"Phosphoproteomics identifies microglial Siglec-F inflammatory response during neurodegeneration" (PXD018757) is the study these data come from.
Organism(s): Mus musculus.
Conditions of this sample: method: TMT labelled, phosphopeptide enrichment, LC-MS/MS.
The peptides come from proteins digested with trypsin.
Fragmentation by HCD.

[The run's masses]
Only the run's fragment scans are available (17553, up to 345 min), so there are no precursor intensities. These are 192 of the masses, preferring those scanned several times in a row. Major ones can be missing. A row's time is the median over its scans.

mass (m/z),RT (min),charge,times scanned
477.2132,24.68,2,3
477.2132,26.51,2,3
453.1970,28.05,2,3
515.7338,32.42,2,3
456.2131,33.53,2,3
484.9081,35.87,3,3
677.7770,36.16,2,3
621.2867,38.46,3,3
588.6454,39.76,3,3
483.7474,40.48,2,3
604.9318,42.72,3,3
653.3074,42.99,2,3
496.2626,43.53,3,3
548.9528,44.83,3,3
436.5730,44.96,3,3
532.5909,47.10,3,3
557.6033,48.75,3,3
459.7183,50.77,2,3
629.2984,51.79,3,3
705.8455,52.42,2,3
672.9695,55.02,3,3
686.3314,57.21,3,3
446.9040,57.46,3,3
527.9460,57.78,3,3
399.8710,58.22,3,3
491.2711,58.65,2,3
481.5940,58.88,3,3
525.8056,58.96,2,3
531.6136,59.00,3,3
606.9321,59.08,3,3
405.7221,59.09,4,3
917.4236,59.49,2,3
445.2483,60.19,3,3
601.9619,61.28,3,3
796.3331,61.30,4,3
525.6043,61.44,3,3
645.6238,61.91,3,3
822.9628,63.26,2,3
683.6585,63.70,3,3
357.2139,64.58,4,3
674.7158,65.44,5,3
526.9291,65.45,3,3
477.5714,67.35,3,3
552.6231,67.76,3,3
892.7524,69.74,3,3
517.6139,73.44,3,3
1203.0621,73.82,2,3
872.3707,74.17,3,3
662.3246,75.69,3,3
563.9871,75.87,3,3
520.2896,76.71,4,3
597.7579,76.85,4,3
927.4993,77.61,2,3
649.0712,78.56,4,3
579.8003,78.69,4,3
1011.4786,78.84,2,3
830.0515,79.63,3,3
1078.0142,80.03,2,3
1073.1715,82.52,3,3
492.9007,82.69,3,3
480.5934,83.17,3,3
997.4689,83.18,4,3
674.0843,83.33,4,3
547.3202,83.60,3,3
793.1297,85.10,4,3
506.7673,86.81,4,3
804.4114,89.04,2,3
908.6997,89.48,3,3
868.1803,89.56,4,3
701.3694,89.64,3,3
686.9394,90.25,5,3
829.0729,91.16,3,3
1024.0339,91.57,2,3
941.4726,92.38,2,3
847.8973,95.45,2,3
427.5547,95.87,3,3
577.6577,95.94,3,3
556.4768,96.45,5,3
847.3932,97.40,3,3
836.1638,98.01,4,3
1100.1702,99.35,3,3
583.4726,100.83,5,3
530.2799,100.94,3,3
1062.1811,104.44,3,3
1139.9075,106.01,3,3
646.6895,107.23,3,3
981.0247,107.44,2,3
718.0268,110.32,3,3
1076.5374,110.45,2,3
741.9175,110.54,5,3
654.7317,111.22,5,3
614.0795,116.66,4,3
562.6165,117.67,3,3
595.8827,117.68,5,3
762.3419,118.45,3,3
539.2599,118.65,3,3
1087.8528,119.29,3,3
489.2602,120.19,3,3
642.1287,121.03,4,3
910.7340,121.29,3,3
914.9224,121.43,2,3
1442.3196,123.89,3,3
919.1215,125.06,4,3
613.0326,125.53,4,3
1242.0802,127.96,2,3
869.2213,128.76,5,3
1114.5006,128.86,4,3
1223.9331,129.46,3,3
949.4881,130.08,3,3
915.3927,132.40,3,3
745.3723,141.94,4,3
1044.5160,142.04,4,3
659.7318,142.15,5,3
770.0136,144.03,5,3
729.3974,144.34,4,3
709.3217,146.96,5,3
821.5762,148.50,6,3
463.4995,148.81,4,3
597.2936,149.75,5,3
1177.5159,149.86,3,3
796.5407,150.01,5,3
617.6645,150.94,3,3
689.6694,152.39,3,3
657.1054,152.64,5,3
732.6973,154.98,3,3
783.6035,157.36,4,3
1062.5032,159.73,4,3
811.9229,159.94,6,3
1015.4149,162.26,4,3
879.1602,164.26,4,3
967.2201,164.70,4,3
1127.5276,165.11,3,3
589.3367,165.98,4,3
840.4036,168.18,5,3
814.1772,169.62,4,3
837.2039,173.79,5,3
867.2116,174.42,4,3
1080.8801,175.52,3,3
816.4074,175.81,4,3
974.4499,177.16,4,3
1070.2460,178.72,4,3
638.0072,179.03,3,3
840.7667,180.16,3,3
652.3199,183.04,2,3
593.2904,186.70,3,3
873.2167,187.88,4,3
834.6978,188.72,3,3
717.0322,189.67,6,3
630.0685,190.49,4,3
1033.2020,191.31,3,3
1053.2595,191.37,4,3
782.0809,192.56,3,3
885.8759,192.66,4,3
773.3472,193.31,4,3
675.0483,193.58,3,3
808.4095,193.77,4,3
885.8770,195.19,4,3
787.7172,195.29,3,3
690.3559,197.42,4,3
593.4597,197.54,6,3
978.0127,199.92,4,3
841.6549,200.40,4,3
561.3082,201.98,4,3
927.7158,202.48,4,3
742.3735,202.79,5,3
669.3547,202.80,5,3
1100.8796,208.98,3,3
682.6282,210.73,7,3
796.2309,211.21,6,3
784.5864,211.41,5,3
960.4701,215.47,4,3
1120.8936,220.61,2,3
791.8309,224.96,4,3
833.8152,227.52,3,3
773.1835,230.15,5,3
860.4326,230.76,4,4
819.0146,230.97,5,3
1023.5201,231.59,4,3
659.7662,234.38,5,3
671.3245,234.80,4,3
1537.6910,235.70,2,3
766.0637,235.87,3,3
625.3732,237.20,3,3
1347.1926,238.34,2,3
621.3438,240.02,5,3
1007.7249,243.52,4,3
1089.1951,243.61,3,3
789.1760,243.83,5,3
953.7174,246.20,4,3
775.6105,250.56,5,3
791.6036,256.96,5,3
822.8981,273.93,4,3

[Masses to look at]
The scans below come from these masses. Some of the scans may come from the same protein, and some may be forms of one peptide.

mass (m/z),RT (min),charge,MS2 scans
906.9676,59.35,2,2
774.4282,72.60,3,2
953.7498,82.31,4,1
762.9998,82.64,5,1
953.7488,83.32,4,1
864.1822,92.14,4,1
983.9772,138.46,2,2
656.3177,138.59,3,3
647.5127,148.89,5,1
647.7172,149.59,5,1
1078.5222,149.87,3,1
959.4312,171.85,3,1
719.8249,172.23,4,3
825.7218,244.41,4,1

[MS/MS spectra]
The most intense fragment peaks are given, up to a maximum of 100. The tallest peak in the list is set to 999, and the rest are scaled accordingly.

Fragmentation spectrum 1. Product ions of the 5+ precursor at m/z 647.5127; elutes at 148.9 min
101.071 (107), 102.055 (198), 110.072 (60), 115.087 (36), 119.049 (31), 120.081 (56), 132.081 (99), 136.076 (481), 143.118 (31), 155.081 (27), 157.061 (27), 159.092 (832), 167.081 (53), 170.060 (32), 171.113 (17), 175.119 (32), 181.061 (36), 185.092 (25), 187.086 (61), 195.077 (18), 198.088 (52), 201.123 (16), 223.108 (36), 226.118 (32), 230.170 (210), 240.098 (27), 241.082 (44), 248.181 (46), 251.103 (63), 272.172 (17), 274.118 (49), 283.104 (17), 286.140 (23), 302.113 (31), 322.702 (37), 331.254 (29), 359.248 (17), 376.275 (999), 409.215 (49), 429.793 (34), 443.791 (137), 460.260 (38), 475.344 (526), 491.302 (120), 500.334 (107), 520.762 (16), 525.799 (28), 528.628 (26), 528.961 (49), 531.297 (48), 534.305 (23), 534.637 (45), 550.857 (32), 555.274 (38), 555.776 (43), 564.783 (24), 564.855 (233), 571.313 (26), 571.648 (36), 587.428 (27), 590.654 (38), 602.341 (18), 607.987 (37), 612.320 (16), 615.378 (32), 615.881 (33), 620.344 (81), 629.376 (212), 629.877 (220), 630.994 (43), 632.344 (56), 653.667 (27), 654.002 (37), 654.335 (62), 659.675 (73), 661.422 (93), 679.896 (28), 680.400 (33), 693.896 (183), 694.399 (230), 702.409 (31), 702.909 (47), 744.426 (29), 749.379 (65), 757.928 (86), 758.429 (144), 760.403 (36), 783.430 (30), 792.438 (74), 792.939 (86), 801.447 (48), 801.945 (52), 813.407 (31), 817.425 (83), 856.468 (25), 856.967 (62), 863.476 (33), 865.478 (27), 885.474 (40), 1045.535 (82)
Fragment assignments:
376.275 → y1
475.344 → y2
661.422 → y3
863.476 → y5
587.428 → b1
443.791 → b4++
500.334 → b5++
564.855 → b6++
629.376 → b7++
693.896 → b8++
757.928 → b9++
359.248 → y1-NH3
322.702 → y3-NH3++
792.438 → b10-H3PO4++
856.468 → b11-H3PO4++
143.118 → internal VA-CO
171.113 → internal VA
223.108 → internal SY-CO
251.103 → internal SY
274.118 → internal DW-CO
302.113 → internal DW
101.071 → immonium Q
102.055 → immonium E
136.076 → immonium Y
159.092 → immonium W
230.170 → intact tag
629.877 → b7++ M+1
694.399 → b8++ M+1
758.429 → b9++ M+1
792.939 → b10-H3PO4++ M+1
Candidates:
- [+229.1629]-K[+229.1629]VAELEEEQS[+79.9663]QGSS[+79.9663]SYSDWVK[+229.1629], 15%
- [+229.1629]-K[+229.1629]VAELEEEQS[+79.9663]QGSSSY[+79.9663]SDWVK[+229.1629], 10%
- [+229.1629]-K[+229.1629]VAELEEEQS[+79.9663]QGSSS[+79.9663]YSDWVK[+229.1629], 10%
- [+229.1629]-K[+229.1629]VAELEEEQS[+79.9663]QGS[+79.9663]SSYSDWVK[+229.1629], 10%
Too few site-determining ions to place the modification firmly.

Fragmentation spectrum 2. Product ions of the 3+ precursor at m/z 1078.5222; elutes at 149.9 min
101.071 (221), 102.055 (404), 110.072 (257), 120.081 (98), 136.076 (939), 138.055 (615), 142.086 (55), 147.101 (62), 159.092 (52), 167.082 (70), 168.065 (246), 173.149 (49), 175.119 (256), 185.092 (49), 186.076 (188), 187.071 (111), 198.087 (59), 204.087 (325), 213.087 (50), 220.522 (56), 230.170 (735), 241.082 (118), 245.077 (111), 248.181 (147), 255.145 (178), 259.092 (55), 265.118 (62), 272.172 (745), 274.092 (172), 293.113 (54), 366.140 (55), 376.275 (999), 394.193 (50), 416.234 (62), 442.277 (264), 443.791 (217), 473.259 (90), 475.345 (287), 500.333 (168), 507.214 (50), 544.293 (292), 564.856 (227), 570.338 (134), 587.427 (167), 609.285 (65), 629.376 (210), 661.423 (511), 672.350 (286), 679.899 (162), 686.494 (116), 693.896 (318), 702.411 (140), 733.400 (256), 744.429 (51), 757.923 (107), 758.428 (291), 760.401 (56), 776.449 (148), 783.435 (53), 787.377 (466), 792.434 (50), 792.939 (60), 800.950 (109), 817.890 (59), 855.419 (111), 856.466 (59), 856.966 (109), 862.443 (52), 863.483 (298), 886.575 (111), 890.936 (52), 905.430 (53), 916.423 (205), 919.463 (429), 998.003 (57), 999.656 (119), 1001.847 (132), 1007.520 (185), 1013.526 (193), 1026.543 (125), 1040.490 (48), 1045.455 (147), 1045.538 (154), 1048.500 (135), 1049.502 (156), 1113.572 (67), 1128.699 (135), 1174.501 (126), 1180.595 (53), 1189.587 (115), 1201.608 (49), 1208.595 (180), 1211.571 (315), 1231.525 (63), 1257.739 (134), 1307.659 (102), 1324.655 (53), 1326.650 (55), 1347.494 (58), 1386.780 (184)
Fragment assignments:
376.275 → y1
475.345 → y2
661.423 → y3
776.449 → y4
863.483 → y5
1026.543 → y6
1113.572 → y7
587.427 → b1
686.494 → b2
886.575 → b4
443.791 → b4++
999.656 → b5
500.333 → b5++
1128.699 → b6
564.856 → b6++
1257.739 → b7
629.376 → b7++
1386.780 → b8
693.896 → b8++
757.923 → b9++
1326.650 → y10-H3PO4
792.434 → b10-H3PO4++
856.466 → b11-H3PO4++
101.071 → immonium Q
102.055 → immonium E
136.076 → immonium Y
159.092 → immonium W
230.170 → intact tag
792.939 → b10-H3PO4++ M+1
856.966 → b11-H3PO4++ M+1
Candidates:
- [+229.1629]-K[+229.1629]VAELEEEQS[+79.9663]QGSS[+79.9663]SYSDWVK[+229.1629], 60%
- [+229.1629]-K[+229.1629]VAELEEEQS[+79.9663]QGS[+79.9663]SSYSDWVK[+229.1629], 35%
Too few site-determining ions to place the modification firmly.

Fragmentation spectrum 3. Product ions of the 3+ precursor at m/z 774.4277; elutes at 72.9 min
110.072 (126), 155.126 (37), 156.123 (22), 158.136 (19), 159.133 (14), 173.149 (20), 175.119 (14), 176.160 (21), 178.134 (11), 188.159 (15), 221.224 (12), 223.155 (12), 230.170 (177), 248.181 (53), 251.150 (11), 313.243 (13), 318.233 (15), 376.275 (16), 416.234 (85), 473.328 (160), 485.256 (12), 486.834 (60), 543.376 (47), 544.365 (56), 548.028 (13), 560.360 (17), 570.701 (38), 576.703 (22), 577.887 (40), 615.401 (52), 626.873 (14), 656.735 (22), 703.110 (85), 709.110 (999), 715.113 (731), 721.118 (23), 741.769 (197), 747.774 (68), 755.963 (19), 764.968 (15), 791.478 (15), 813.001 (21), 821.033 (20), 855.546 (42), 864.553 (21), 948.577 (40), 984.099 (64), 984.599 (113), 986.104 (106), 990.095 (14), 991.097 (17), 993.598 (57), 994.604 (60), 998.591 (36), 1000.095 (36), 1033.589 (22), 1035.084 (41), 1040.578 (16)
Fragment assignments:
376.275 → y1
473.328 → y2
544.365 → y3
615.401 → y4
486.834 → y5++
543.376 → y6++
626.873 → y7++
416.234 → b2
577.887 → y7-H3PO4++
821.033 → y9-H3PO4++
485.256 → b3-H3PO4
741.769 → precursor-H3PO4+++
230.170 → intact tag
Candidates:
- [+229.1629]-ADS[+79.9663]K[+229.1629]ES[+79.9663]LK[+229.1629]AAPK[+229.1629], 99%

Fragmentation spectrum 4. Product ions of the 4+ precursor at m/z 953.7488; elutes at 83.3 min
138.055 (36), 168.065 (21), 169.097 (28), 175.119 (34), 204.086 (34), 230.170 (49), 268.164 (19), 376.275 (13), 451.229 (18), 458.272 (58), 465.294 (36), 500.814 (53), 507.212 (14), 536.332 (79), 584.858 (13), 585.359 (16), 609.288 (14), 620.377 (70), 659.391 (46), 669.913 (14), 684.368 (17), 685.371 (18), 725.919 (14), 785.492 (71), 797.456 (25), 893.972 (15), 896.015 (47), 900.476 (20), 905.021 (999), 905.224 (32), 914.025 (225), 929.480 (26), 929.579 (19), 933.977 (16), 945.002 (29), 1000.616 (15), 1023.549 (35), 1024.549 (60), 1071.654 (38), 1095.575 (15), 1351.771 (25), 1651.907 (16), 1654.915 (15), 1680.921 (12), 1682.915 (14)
Fragment assignments:
376.275 → y1
659.391 → y4
929.579 → b5
465.294 → b5++
1000.616 → b6
500.814 → b6++
1071.654 → b7
536.332 → b7++
584.858 → b8++
620.377 → b9++
669.913 → b10++
230.170 → intact tag
585.359 → b8++ M+1
Candidates:
- [+229.1629]-K[+229.1629]AEAAAAPAVAPGPAQPGHVS[+79.9663]PTPATTS[+79.9663]PGEK[+229.1629] with an M+1 precursor, 40%
- [+229.1629]-K[+229.1629]AEAAAAPAVAPGPAQPGHVSPT[+79.9663]PATTS[+79.9663]PGEK[+229.1629] with an M+1 precursor, 15%
- [+229.1629]-K[+229.1629]AEAAAAPAVAPGPAQPGHVS[+79.9663]PT[+79.9663]PATTSPGEK[+229.1629] with an M+1 precursor, 10%
Too few site-determining ions to place the modification firmly.

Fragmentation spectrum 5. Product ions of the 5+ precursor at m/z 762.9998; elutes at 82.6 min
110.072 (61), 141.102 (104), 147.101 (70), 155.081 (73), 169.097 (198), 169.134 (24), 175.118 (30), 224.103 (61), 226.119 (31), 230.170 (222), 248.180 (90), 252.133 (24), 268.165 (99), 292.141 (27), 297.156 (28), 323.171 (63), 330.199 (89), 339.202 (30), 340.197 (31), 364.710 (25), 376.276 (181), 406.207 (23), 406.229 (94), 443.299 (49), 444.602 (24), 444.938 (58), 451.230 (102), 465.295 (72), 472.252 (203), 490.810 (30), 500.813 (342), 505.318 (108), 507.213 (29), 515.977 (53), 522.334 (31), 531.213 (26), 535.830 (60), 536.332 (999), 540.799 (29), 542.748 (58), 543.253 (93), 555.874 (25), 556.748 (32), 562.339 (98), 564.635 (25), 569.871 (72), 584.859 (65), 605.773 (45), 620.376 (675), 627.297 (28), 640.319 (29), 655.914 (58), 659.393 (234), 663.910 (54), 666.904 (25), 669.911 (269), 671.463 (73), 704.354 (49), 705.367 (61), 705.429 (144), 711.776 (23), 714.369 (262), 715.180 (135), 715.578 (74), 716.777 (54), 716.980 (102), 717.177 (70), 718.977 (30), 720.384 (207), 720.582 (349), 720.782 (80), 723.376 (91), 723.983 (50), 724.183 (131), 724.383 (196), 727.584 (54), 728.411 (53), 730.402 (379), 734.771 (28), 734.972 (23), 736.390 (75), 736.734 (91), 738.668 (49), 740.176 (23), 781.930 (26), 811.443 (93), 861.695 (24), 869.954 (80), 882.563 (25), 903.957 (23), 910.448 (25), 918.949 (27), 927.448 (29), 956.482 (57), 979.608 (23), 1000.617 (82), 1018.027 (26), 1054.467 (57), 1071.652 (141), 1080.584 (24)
Fragment assignments:
376.276 → y1
505.318 → y2
562.339 → y3
659.393 → y4
330.199 → y4++
465.295 → b5++
1000.617 → b6
500.813 → b6++
1071.652 → b7
536.332 → b7++
584.859 → b8++
620.376 → b9++
669.911 → b10++
705.429 → b11++
728.411 → y5-H3PO4
364.710 → y5-H3PO4++
226.119 → internal APG
252.133 → internal PGP
268.165 → internal PAV
292.141 → internal PGH
297.156 → internal PAQ
323.171 → internal APGP
339.202 → internal APAV
451.230 → internal PGPAQ
110.072 → immonium H
230.170 → intact tag
Candidates:
- [+229.1629]-K[+229.1629]AEAAAAPAVAPGPAQPGHVS[+79.9663]PTPATTS[+79.9663]PGEK[+229.1629], 40%
- [+229.1629]-K[+229.1629]AEAAAAPAVAPGPAQPGHVSPTPATT[+79.9663]S[+79.9663]PGEK[+229.1629], 20%
- [+229.1629]-K[+229.1629]AEAAAAPAVAPGPAQPGHVSPT[+79.9663]PATTS[+79.9663]PGEK[+229.1629], 20%
- [+229.1629]-K[+229.1629]AEAAAAPAVAPGPAQPGHVSPTPAT[+79.9663]TS[+79.9663]PGEK[+229.1629], 10%
Too few site-determining ions to place the modification firmly.

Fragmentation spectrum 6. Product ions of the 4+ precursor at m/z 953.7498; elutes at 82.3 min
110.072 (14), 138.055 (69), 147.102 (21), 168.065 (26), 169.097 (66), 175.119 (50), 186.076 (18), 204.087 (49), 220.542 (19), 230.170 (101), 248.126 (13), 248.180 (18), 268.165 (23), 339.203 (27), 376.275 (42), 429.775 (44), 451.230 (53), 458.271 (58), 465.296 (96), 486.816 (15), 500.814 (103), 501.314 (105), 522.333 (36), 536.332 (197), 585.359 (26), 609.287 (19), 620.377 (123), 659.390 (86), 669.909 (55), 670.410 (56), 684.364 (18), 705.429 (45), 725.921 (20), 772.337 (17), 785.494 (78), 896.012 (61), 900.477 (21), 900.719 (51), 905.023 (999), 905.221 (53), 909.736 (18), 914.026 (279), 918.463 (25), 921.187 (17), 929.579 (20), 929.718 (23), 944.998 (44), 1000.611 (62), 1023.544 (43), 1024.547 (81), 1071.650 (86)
Fragment assignments:
376.275 → y1
659.390 → y4
429.775 → b4++
929.579 → b5
465.296 → b5++
1000.611 → b6
500.814 → b6++
1071.650 → b7
536.332 → b7++
620.377 → b9++
669.909 → b10++
705.429 → b11++
772.337 → y12-H2O++
268.165 → internal PAV
339.203 → internal APAV
451.230 → internal PGPAQ
110.072 → immonium H
230.170 → intact tag
501.314 → b6++ M+1
670.410 → b10++ M+1
Candidates:
- [+229.1629]-K[+229.1629]AEAAAAPAVAPGPAQPGHVS[+79.9663]PTPATTS[+79.9663]PGEK[+229.1629] with an M+1 precursor, 35%
- [+229.1629]-K[+229.1629]AEAAAAPAVAPGPAQPGHVSPT[+79.9663]PATTS[+79.9663]PGEK[+229.1629] with an M+1 precursor, 15%
- [+229.1629]-K[+229.1629]AEAAAAPAVAPGPAQPGHVS[+79.9663]PT[+79.9663]PATTSPGEK[+229.1629] with an M+1 precursor, 10%
- [+229.1629]-K[+229.1629]AEAAAAPAVAPGPAQPGHVSPTPATT[+79.9663]S[+79.9663]PGEK[+229.1629] with an M+1 precursor, 5%
Too few site-determining ions to place the modification firmly.

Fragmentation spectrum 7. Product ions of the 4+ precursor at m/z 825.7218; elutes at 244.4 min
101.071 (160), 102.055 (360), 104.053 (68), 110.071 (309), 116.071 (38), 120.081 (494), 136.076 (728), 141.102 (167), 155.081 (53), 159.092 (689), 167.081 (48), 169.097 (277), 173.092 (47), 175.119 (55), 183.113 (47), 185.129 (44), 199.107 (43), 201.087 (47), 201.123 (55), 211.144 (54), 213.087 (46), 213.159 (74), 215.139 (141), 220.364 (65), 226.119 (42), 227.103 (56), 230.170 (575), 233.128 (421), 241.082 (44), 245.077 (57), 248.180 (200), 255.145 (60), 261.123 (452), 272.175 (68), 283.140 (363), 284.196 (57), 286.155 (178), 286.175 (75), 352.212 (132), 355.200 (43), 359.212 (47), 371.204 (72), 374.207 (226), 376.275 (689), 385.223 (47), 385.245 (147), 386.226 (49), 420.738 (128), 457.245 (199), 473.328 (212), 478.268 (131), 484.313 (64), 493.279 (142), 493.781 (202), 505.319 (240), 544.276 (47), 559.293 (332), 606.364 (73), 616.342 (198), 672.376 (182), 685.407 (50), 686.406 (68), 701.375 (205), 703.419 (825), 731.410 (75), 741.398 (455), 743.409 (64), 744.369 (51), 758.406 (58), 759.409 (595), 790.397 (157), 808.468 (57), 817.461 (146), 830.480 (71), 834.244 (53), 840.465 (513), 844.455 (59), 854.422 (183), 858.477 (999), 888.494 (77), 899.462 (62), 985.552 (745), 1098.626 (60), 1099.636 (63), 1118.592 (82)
Fragment assignments:
376.275 → y1
505.319 → y2
606.364 → y3
703.419 → y4
352.212 → y4++
817.461 → y5
888.494 → y6
985.552 → y7
493.279 → y7++
1098.626 → y8
359.212 → b1
559.293 → b3
672.376 → b4
759.409 → b5
858.477 → b6
1118.592 → b8
685.407 → y4-H2O
741.398 → b5-H2O
840.465 → b6-H2O
731.410 → a5
830.480 → a6
141.102 → internal PA-CO
155.081 → internal TA-H2O
169.097 → internal PA
173.092 → internal TA
183.113 → internal IS-H2O
185.129 → internal AL
199.107 → internal PT
201.087 → internal AE
201.123 → internal IS
211.144 → internal LP
213.159 → internal LV
215.139 → internal LT
233.128 → internal PY-CO
261.123 → internal PY
283.140 → internal PAN
284.196 → internal ALV
286.155 → internal VW
286.175 → internal ITA
374.207 → internal PYL
385.223 → internal VVW
385.245 → internal TALV
102.055 → immonium E
136.076 → immonium Y
159.092 → immonium W
230.170 → intact tag
1099.636 → y8 M+1
Candidates:
- [+229.1629]-EAEISVPYLTSITALVVWLPANPTEK[+229.1629], 99%

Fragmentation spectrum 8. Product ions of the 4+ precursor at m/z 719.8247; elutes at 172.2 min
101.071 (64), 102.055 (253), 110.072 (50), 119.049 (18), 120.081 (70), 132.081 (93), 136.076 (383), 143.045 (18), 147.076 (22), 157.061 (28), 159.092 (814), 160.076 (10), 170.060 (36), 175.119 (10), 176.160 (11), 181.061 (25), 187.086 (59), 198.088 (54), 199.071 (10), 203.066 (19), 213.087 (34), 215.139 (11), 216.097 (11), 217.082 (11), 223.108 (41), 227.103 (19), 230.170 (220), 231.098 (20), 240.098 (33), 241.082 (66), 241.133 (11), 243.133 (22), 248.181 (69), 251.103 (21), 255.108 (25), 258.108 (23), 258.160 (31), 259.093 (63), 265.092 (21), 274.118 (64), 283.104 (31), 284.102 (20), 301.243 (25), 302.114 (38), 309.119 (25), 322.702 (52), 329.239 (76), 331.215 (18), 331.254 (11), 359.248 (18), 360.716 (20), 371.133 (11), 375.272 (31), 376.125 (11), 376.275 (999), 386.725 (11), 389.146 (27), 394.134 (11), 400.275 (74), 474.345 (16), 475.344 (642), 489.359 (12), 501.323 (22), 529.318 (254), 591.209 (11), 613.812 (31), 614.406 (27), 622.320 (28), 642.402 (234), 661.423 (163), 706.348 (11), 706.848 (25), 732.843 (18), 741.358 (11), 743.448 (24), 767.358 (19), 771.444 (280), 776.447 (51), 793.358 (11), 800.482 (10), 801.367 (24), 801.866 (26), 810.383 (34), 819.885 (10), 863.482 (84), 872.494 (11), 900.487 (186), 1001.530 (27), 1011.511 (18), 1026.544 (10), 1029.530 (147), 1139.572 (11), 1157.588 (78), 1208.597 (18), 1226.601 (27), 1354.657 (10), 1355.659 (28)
Fragment assignments:
376.275 → y1
475.344 → y2
661.423 → y3
331.215 → y3++
776.447 → y4
863.482 → y5
1026.544 → y6
329.239 → b1
400.275 → b2
529.318 → b3
642.402 → b4
771.444 → b5
900.487 → b6
1029.530 → b7
1157.588 → b8
359.248 → y1-NH3
322.702 → y3-NH3++
1011.511 → b7-H2O
1139.572 → b8-H2O
1226.601 → b9-H3PO4
1354.657 → b10-H3PO4
301.243 → a1
501.323 → a3
614.406 → a4
743.448 → a5
872.494 → a6
1001.530 → a7
203.066 → internal SD
215.139 → internal EL-CO
223.108 → internal SY-CO
231.098 → internal EE-CO
240.098 → internal EQ-H2O
241.082 → internal EE-H2O
243.133 → internal EL
251.103 → internal SY
258.108 → internal EQ
259.093 → internal EE
274.118 → internal DW-CO
302.114 → internal DW
371.133 → internal SDW-H2O
389.146 → internal SDW
101.071 → immonium Q
102.055 → immonium E
136.076 → immonium Y
159.092 → immonium W
230.170 → intact tag
Candidates:
- [+229.1629]-VAELEEEQS[+79.9663]QGS[+79.9663]SSYSDWVK[+229.1629], 30%
- [+229.1629]-VAELEEEQS[+79.9663]QGSSS[+79.9663]YSDWVK[+229.1629], 30%
- [+229.1629]-VAELEEEQS[+79.9663]QGSS[+79.9663]SYSDWVK[+229.1629], 25%
Too few site-determining ions to place the modification firmly.

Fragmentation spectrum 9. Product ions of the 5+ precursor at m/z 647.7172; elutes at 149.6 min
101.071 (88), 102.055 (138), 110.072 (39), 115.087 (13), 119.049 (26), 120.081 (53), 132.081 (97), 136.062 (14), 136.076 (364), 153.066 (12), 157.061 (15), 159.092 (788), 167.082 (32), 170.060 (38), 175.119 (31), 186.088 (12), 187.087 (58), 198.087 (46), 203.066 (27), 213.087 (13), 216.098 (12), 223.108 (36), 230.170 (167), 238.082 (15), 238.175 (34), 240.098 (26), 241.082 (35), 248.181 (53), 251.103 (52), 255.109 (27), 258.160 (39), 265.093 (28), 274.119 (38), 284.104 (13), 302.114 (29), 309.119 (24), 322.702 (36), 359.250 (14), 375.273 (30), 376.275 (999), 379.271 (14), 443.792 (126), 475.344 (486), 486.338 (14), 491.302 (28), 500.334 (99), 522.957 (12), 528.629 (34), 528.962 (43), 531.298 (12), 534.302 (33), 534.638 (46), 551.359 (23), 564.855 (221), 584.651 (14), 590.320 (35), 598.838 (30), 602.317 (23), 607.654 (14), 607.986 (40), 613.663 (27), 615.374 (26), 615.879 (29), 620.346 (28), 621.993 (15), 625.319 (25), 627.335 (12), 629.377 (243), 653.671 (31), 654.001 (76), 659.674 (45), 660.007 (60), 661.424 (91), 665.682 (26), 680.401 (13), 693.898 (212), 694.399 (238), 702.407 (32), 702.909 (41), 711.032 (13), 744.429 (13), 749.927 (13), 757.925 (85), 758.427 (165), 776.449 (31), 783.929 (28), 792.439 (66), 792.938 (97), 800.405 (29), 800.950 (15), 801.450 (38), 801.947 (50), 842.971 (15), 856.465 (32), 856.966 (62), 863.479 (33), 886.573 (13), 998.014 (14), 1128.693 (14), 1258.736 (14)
Fragment assignments:
376.275 → y1
475.344 → y2
238.175 → y2++
661.424 → y3
776.449 → y4
863.479 → y5
379.271 → b3++
886.573 → b4
443.792 → b4++
500.334 → b5++
1128.693 → b6
564.855 → b6++
629.377 → b7++
693.898 → b8++
757.925 → b9++
359.250 → y1-NH3
322.702 → y3-NH3++
792.439 → b10-H3PO4++
856.465 → b11-H3PO4++
186.088 → internal QG
203.066 → internal SD
223.108 → internal SY-CO
251.103 → internal SY
274.119 → internal DW-CO
302.114 → internal DW
101.071 → immonium Q
102.055 → immonium E
136.076 → immonium Y
159.092 → immonium W
230.170 → intact tag
694.399 → b8++ M+1
758.427 → b9++ M+1
792.938 → b10-H3PO4++ M+1
856.966 → b11-H3PO4++ M+1
Candidates:
- [+229.1629]-K[+229.1629]VAELEEEQS[+79.9663]QGSS[+79.9663]SYSDWVK[+229.1629] with an M+1 precursor, 30%
- [+229.1629]-K[+229.1629]VAELEEEQS[+79.9663]QGSSS[+79.9663]YSDWVK[+229.1629] with an M+1 precursor, 20%
- [+229.1629]-K[+229.1629]VAELEEEQS[+79.9663]QGS[+79.9663]SSYSDWVK[+229.1629] with an M+1 precursor, 20%
- [+229.1629]-K[+229.1629]VAELEEEQS[+79.9663]QGSSSY[+79.9663]SDWVK[+229.1629] with an M+1 precursor, 10%
Too few site-determining ions to place the modification firmly.

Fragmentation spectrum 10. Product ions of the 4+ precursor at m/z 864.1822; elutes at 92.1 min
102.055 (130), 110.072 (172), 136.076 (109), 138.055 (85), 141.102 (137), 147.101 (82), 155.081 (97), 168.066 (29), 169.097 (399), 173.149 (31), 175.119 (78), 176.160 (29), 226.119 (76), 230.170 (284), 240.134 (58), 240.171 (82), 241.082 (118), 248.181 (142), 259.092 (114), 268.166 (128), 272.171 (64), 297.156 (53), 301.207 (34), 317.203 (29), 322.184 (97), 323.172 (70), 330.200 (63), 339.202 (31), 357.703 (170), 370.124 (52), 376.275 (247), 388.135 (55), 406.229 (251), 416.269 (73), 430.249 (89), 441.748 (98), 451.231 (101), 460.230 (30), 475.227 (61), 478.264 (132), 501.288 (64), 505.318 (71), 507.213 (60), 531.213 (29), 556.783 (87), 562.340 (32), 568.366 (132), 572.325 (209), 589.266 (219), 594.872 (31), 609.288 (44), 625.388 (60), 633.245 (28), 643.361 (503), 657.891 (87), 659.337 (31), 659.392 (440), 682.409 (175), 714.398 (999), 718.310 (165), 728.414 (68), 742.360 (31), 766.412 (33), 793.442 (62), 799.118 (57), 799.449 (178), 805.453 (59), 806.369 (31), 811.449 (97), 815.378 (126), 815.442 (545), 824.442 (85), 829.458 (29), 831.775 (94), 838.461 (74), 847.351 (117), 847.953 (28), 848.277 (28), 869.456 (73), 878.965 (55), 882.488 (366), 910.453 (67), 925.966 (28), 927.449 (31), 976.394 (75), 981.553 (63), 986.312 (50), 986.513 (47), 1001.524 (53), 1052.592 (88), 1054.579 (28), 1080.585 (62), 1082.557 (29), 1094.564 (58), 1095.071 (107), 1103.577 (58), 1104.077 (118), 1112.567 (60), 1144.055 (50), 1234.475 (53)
Fragment assignments:
376.275 → y1
505.318 → y2
562.340 → y3
659.392 → y4
330.200 → y4++
301.207 → b1
430.249 → b2
501.288 → b3
572.325 → b4
643.361 → b5
714.398 → b6
811.449 → b7
882.488 → b8
981.553 → b9
1052.592 → b10
728.414 → y5-H3PO4
829.458 → y6-H3PO4
793.442 → b7-H2O
226.119 → internal APG
240.134 → internal AAP
268.166 → internal PAV
297.156 → internal PAQ
323.172 → internal APGP
339.202 → internal APAV
451.231 → internal PGPAQ
102.055 → immonium E
110.072 → immonium H
230.170 → intact tag
Candidates:
- [+229.1629]-AEAAAAPAVAPGPAQPGHVS[+79.9663]PTPATTS[+79.9663]PGEK[+229.1629], 40%
- [+229.1629]-AEAAAAPAVAPGPAQPGHVSPT[+79.9663]PATTS[+79.9663]PGEK[+229.1629], 35%
- [+229.1629]-AEAAAAPAVAPGPAQPGHVSPTPAT[+79.9663]TS[+79.9663]PGEK[+229.1629], 5%
- [+229.1629]-AEAAAAPAVAPGPAQPGHVS[+79.9663]PT[+79.9663]PATTSPGEK[+229.1629], 5%
Too few site-determining ions to place the modification firmly.

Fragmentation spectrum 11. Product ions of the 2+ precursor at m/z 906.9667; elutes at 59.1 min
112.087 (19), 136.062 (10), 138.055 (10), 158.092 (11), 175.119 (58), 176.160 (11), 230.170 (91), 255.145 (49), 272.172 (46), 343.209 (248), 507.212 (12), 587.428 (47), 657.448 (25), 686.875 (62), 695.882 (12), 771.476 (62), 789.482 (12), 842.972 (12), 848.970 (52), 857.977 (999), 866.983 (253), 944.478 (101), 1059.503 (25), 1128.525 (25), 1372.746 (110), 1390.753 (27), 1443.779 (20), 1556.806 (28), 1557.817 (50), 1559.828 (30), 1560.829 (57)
Fragment assignments:
175.119 → y1
272.172 → y2
343.209 → y3
944.478 → y10
1059.503 → y11
587.428 → b1
158.092 → y1-NH3
255.145 → y2-NH3
1128.525 → y12-H3PO4
771.476 → b3-H3PO4
1372.746 → b10-H3PO4
686.875 → b10-H3PO4++
1443.779 → b11-H3PO4
857.977 → precursor-H3PO4++
112.087 → immonium R-NH3
230.170 → intact tag
Candidates:
- [+229.1629]-K[+229.1629]S[+79.9663]DAGISSADAPR, 98%

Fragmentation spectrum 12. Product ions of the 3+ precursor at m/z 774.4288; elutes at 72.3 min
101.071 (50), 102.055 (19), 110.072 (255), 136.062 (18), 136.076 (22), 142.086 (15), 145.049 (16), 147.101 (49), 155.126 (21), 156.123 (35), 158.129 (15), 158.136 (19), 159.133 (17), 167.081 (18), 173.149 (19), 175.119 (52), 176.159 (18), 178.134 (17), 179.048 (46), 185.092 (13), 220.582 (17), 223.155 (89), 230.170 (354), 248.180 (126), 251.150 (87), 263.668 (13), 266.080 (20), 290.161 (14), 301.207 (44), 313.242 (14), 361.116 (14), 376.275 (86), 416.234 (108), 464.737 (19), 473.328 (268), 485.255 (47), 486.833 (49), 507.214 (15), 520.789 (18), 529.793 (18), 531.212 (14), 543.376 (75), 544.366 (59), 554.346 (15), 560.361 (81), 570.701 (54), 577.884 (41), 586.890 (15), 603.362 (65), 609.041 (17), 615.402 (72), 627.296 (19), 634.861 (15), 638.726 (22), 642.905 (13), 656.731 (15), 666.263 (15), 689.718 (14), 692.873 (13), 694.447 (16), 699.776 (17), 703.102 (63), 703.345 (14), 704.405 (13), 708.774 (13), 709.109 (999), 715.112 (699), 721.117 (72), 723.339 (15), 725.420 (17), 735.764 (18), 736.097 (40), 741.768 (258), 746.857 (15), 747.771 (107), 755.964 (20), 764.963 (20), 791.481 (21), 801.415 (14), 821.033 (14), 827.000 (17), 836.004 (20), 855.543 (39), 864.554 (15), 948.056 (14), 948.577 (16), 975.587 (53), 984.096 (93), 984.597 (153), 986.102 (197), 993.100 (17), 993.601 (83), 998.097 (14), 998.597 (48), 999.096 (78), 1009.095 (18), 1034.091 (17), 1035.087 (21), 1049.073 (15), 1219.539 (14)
The same precursor as scan 3. Shared peaks include scan 3's b2, y1, y2, y3, y4, y5++ and y6++.
Fragment assignments:
376.275 → y1
473.328 → y2
544.366 → y3
615.402 → y4
486.833 → y5++
543.376 → y6++
301.207 → b1
416.234 → b2
577.884 → y7-H3PO4++
821.033 → y9-H3PO4++
485.255 → b3-H3PO4
741.768 → precursor-H3PO4+++
102.055 → immonium E
230.170 → intact tag
Candidates:
- [+229.1629]-ADS[+79.9663]K[+229.1629]ES[+79.9663]LK[+229.1629]AAPK[+229.1629], 99%

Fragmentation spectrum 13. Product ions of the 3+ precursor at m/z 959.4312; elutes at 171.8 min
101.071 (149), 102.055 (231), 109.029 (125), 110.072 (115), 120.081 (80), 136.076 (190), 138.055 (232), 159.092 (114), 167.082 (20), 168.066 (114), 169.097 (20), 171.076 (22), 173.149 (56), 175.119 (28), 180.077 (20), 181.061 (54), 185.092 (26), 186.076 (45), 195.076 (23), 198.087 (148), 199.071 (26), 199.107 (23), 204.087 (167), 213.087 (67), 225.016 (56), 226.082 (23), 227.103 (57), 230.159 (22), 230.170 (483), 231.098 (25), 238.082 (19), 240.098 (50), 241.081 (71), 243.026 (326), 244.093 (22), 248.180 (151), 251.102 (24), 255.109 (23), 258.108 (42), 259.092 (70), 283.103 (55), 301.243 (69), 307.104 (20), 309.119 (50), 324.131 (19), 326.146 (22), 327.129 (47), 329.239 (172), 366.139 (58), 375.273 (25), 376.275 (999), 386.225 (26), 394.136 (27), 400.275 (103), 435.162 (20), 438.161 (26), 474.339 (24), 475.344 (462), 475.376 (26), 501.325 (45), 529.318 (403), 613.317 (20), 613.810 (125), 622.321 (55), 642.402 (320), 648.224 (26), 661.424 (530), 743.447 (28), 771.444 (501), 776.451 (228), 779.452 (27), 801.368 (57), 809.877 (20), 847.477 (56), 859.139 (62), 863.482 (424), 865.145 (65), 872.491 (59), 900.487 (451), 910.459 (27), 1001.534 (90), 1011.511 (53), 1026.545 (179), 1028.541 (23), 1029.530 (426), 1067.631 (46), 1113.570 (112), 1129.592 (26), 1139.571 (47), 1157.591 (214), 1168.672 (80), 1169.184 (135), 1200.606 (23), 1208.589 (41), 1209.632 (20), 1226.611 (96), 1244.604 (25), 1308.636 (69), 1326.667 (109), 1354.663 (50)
Fragment assignments:
376.275 → y1
475.344 → y2
661.424 → y3
776.451 → y4
863.482 → y5
1026.545 → y6
1113.570 → y7
1200.606 → y8
329.239 → b1
400.275 → b2
529.318 → b3
642.402 → b4
771.444 → b5
900.487 → b6
1029.530 → b7
1157.591 → b8
1011.511 → b7-H2O
1139.571 → b8-H2O
1226.611 → b9-H3PO4
1354.663 → b10-H3PO4
301.243 → a1
501.325 → a3
743.447 → a5
872.491 → a6
1001.534 → a7
1129.592 → a8
231.098 → internal EE-CO
240.098 → internal EQ-H2O
241.081 → internal EE-H2O
251.102 → internal SY
258.108 → internal EQ
259.092 → internal EE
101.071 → immonium Q
102.055 → immonium E
136.076 → immonium Y
159.092 → immonium W
230.170 → intact tag
Candidates:
- [+229.1629]-VAELEEEQS[+79.9663]QGS[+79.9663]SSYSDWVK[+229.1629], 90%
- [+229.1629]-VAELEEEQS[+79.9663]QGSS[+79.9663]SYSDWVK[+229.1629], 10%
Too few site-determining ions to place the modification firmly.

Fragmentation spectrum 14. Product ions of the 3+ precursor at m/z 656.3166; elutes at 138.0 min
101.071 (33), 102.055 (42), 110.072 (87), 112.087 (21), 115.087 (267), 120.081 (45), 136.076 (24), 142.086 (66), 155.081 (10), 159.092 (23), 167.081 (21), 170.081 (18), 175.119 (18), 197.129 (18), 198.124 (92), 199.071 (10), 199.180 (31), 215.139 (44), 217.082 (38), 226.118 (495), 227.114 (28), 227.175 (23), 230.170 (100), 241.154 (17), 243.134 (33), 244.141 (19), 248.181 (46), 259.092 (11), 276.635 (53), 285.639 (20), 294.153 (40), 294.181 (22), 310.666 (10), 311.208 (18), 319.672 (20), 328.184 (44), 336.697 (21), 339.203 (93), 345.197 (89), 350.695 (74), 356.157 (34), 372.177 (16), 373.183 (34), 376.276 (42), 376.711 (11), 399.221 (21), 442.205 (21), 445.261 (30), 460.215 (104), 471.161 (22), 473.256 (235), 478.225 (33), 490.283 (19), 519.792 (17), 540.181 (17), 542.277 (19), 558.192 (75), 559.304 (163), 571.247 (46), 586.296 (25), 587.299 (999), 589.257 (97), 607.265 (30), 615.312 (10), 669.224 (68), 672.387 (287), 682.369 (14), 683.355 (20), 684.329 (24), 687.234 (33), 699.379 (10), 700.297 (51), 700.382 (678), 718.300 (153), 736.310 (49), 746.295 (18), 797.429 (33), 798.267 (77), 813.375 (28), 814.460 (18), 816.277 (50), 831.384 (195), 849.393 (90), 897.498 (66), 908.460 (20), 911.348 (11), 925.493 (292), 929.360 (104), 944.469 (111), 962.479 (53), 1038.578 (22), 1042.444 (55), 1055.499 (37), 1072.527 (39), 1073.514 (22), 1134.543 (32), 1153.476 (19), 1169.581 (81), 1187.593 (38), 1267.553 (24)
Fragment assignments:
471.161 → y3
558.192 → y4
687.234 → y5
816.277 → y6
929.360 → y7
1042.444 → y8
1267.553 → y10
345.197 → b1
473.256 → b2
587.299 → b3
700.382 → b4
797.429 → b5
925.493 → b6
1038.578 → b7
217.082 → y2-H3PO4
373.183 → y3-H3PO4
460.215 → y4-H3PO4
540.181 → y4-H2O
589.257 → y5-H3PO4
669.224 → y5-H2O
718.300 → y6-H3PO4
798.267 → y6-H2O
831.384 → y7-H3PO4
911.348 → y7-H2O
944.469 → y8-H3PO4
1072.527 → y9-H3PO4
1153.476 → y9-NH3
1169.581 → y10-H3PO4
682.369 → b4-H2O
683.355 → b4-NH3
908.460 → b6-NH3
445.261 → a2
559.304 → a3
672.387 → a4
897.498 → a6
198.124 → internal PQ-CO
199.180 → internal IL-CO
215.139 → internal LE-CO
226.118 → internal PQ
227.175 → internal IL
243.134 → internal LE
244.141 → internal SR
259.092 → internal EE
339.203 → internal LPQ
372.177 → internal LEE
101.071 → immonium Q
102.055 → immonium E
112.087 → immonium R-NH3
230.170 → intact tag
Candidates:
- [+229.1629]-DQNLPQILEESRS[+79.9663]E, 95%

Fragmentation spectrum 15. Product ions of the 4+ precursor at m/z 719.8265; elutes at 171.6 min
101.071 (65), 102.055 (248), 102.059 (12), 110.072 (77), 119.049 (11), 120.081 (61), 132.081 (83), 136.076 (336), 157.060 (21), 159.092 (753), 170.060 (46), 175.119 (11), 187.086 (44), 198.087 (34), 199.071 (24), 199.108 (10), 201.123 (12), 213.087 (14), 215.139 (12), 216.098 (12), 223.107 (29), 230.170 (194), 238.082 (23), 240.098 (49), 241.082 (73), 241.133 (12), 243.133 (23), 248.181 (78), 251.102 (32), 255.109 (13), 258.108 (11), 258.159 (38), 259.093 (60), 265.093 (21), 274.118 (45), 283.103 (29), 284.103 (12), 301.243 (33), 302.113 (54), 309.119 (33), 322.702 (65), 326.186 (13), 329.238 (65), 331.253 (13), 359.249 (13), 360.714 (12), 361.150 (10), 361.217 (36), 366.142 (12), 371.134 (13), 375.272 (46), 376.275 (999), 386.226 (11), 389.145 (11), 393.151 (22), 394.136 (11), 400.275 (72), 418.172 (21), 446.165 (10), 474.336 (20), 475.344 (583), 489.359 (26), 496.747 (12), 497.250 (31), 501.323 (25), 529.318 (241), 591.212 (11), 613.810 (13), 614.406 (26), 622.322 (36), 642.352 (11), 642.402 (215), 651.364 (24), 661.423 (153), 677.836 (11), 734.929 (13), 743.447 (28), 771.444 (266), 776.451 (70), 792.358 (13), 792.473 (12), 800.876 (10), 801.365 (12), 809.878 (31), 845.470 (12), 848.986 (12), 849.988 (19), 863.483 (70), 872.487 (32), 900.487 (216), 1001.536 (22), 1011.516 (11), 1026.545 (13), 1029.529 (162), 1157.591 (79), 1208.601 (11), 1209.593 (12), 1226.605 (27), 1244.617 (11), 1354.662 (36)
Fragment assignments:
376.275 → y1
475.344 → y2
661.423 → y3
776.451 → y4
863.483 → y5
1026.545 → y6
329.238 → b1
400.275 → b2
529.318 → b3
642.402 → b4
771.444 → b5
900.487 → b6
1029.529 → b7
1157.591 → b8
359.249 → y1-NH3
322.702 → y3-NH3++
845.470 → y5-H2O
1011.516 → b7-H2O
1226.605 → b9-H3PO4
1354.662 → b10-H3PO4
301.243 → a1
501.323 → a3
614.406 → a4
743.447 → a5
872.487 → a6
1001.536 → a7
215.139 → internal EL-CO
223.107 → internal SY-CO
240.098 → internal EQ-H2O
241.082 → internal EE-H2O
243.133 → internal EL
251.102 → internal SY
258.108 → internal EQ
259.093 → internal EE
274.118 → internal DW-CO
302.113 → internal DW
371.134 → internal SDW-H2O
389.145 → internal SDW
101.071 → immonium Q
102.055 → immonium E
136.076 → immonium Y
159.092 → immonium W
230.170 → intact tag
Candidates:
- [+229.1629]-VAELEEEQS[+79.9663]QGSS[+79.9663]SYSDWVK[+229.1629], 30%
- [+229.1629]-VAELEEEQS[+79.9663]QGS[+79.9663]SSYSDWVK[+229.1629], 30%
- [+229.1629]-VAELEEEQS[+79.9663]QGSSS[+79.9663]YSDWVK[+229.1629], 20%
- [+229.1629]-VAELEEEQSQGS[+79.9663]S[+79.9663]SYSDWVK[+229.1629], 5%
Too few site-determining ions to place the modification firmly.

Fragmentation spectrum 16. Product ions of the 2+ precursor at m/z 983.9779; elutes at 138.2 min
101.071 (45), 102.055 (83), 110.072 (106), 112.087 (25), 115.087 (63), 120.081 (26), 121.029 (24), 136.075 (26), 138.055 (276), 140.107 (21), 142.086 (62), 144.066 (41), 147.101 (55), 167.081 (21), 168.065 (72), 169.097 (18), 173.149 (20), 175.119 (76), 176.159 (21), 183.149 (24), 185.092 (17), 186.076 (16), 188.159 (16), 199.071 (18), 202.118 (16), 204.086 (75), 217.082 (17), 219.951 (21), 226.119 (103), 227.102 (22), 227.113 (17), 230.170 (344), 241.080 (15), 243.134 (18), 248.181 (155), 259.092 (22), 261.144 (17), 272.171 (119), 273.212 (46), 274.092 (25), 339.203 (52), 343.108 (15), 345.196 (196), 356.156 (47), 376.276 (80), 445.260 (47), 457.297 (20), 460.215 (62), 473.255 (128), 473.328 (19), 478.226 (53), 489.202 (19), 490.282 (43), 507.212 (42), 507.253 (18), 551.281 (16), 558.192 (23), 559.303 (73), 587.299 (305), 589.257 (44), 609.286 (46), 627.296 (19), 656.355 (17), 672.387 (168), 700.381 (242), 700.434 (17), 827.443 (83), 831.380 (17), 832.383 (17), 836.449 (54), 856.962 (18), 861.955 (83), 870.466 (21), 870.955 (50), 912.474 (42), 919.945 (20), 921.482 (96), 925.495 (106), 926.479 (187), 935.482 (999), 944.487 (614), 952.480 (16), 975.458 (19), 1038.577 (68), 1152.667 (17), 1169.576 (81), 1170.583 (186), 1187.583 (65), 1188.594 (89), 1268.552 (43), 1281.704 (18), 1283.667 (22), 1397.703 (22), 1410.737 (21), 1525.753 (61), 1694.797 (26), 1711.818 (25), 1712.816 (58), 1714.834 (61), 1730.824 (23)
Same neutral mass as scan 14, at another charge and at about the same time. Recurring here: scan 14's b1, b2, b3, b4, b6, b7 and y4.
Fragment assignments:
558.192 → y4
345.196 → b1
473.255 → b2
587.299 → b3
700.381 → b4
925.495 → b6
1038.577 → b7
217.082 → y2-H3PO4
460.215 → y4-H3PO4
589.257 → y5-H3PO4
831.380 → y7-H3PO4
1169.576 → y10-H3PO4
445.260 → a2
559.303 → a3
672.387 → a4
975.458 → precursor-NH3++
339.203 → internal LPQ
101.071 → immonium Q
102.055 → immonium E
112.087 → immonium R-NH3
230.170 → intact tag
832.383 → y7-H3PO4 M+1
Candidates:
- [+229.1629]-DQNLPQILEESRS[+79.9663]E, 50%
- [+229.1629]-DQNLPQILEES[+79.9663]RSE, 45%
Too few site-determining ions to place the modification firmly.

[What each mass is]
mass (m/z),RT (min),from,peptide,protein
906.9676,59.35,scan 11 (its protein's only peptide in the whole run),[+229.1629]-K[+229.1629]S[+79.9663]DAGISSADAPR,Lingo1 (rests on one peptide)
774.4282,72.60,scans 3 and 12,[+229.1629]-ADS[+79.9663]K[+229.1629]ES[+79.9663]LK[+229.1629]AAPK[+229.1629],Map1a
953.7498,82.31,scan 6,[+229.1629]-K[+229.1629]AEAAAAPAVAPGPAQPGHVS[+79.9663]PTPATTS[+79.9663]PGEK[+229.1629] with an M+1 precursor (only a guess),"Numbl, if the peptide is right"
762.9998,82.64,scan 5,[+229.1629]-K[+229.1629]AEAAAAPAVAPGPAQPGHVS[+79.9663]PTPATTS[+79.9663]PGEK[+229.1629] (site uncertain),Numbl
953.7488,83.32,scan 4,[+229.1629]-K[+229.1629]AEAAAAPAVAPGPAQPGHVS[+79.9663]PTPATTS[+79.9663]PGEK[+229.1629] with an M+1 precursor (only a guess),"Numbl, if the peptide is right"
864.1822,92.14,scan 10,[+229.1629]-AEAAAAPAVAPGPAQPGHVS[+79.9663]PTPATTS[+79.9663]PGEK[+229.1629] (site uncertain),Numbl
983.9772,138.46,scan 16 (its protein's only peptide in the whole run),[+229.1629]-DQNLPQILEESRS[+79.9663]E (site uncertain),Cntnap1 (rests on one peptide)
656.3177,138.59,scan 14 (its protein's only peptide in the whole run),[+229.1629]-DQNLPQILEESRS[+79.9663]E,Cntnap1 (rests on one peptide)
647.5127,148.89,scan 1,[+229.1629]-K[+229.1629]VAELEEEQS[+79.9663]QGSS[+79.9663]SYSDWVK[+229.1629] (only a guess),"Map1a, if the peptide is right"
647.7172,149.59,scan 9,[+229.1629]-K[+229.1629]VAELEEEQS[+79.9663]QGSS[+79.9663]SYSDWVK[+229.1629] with an M+1 precursor (only a guess),"Map1a, if the peptide is right"
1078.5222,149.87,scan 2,[+229.1629]-K[+229.1629]VAELEEEQS[+79.9663]QGSS[+79.9663]SYSDWVK[+229.1629] (site uncertain),Map1a
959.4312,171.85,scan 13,[+229.1629]-VAELEEEQS[+79.9663]QGS[+79.9663]SSYSDWVK[+229.1629] (site uncertain),Map1a
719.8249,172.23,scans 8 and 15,[+229.1629]-VAELEEEQS[+79.9663]QGS[+79.9663]SSYSDWVK[+229.1629] (site uncertain),Map1a
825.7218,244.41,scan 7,[+229.1629]-EAEISVPYLTSITALVVWLPANPTEK[+229.1629],Map1a

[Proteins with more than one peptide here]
- Scans 2, 3, 7, 8, 12, 13 and 15: 4 peptides of Microtubule-associated protein 1A (Map1a, Q9QYR6). These scans cover residues 105-125, 236-261 and 317-328 of its 2776 residues. Scans 1 and 9 may belong here too.
- Scans 5 and 10: 2 peptides of Numb-like protein (Numbl, O08919). These scans cover residues 243-274 of its 604 residues. Scans 4 and 6 may belong here too.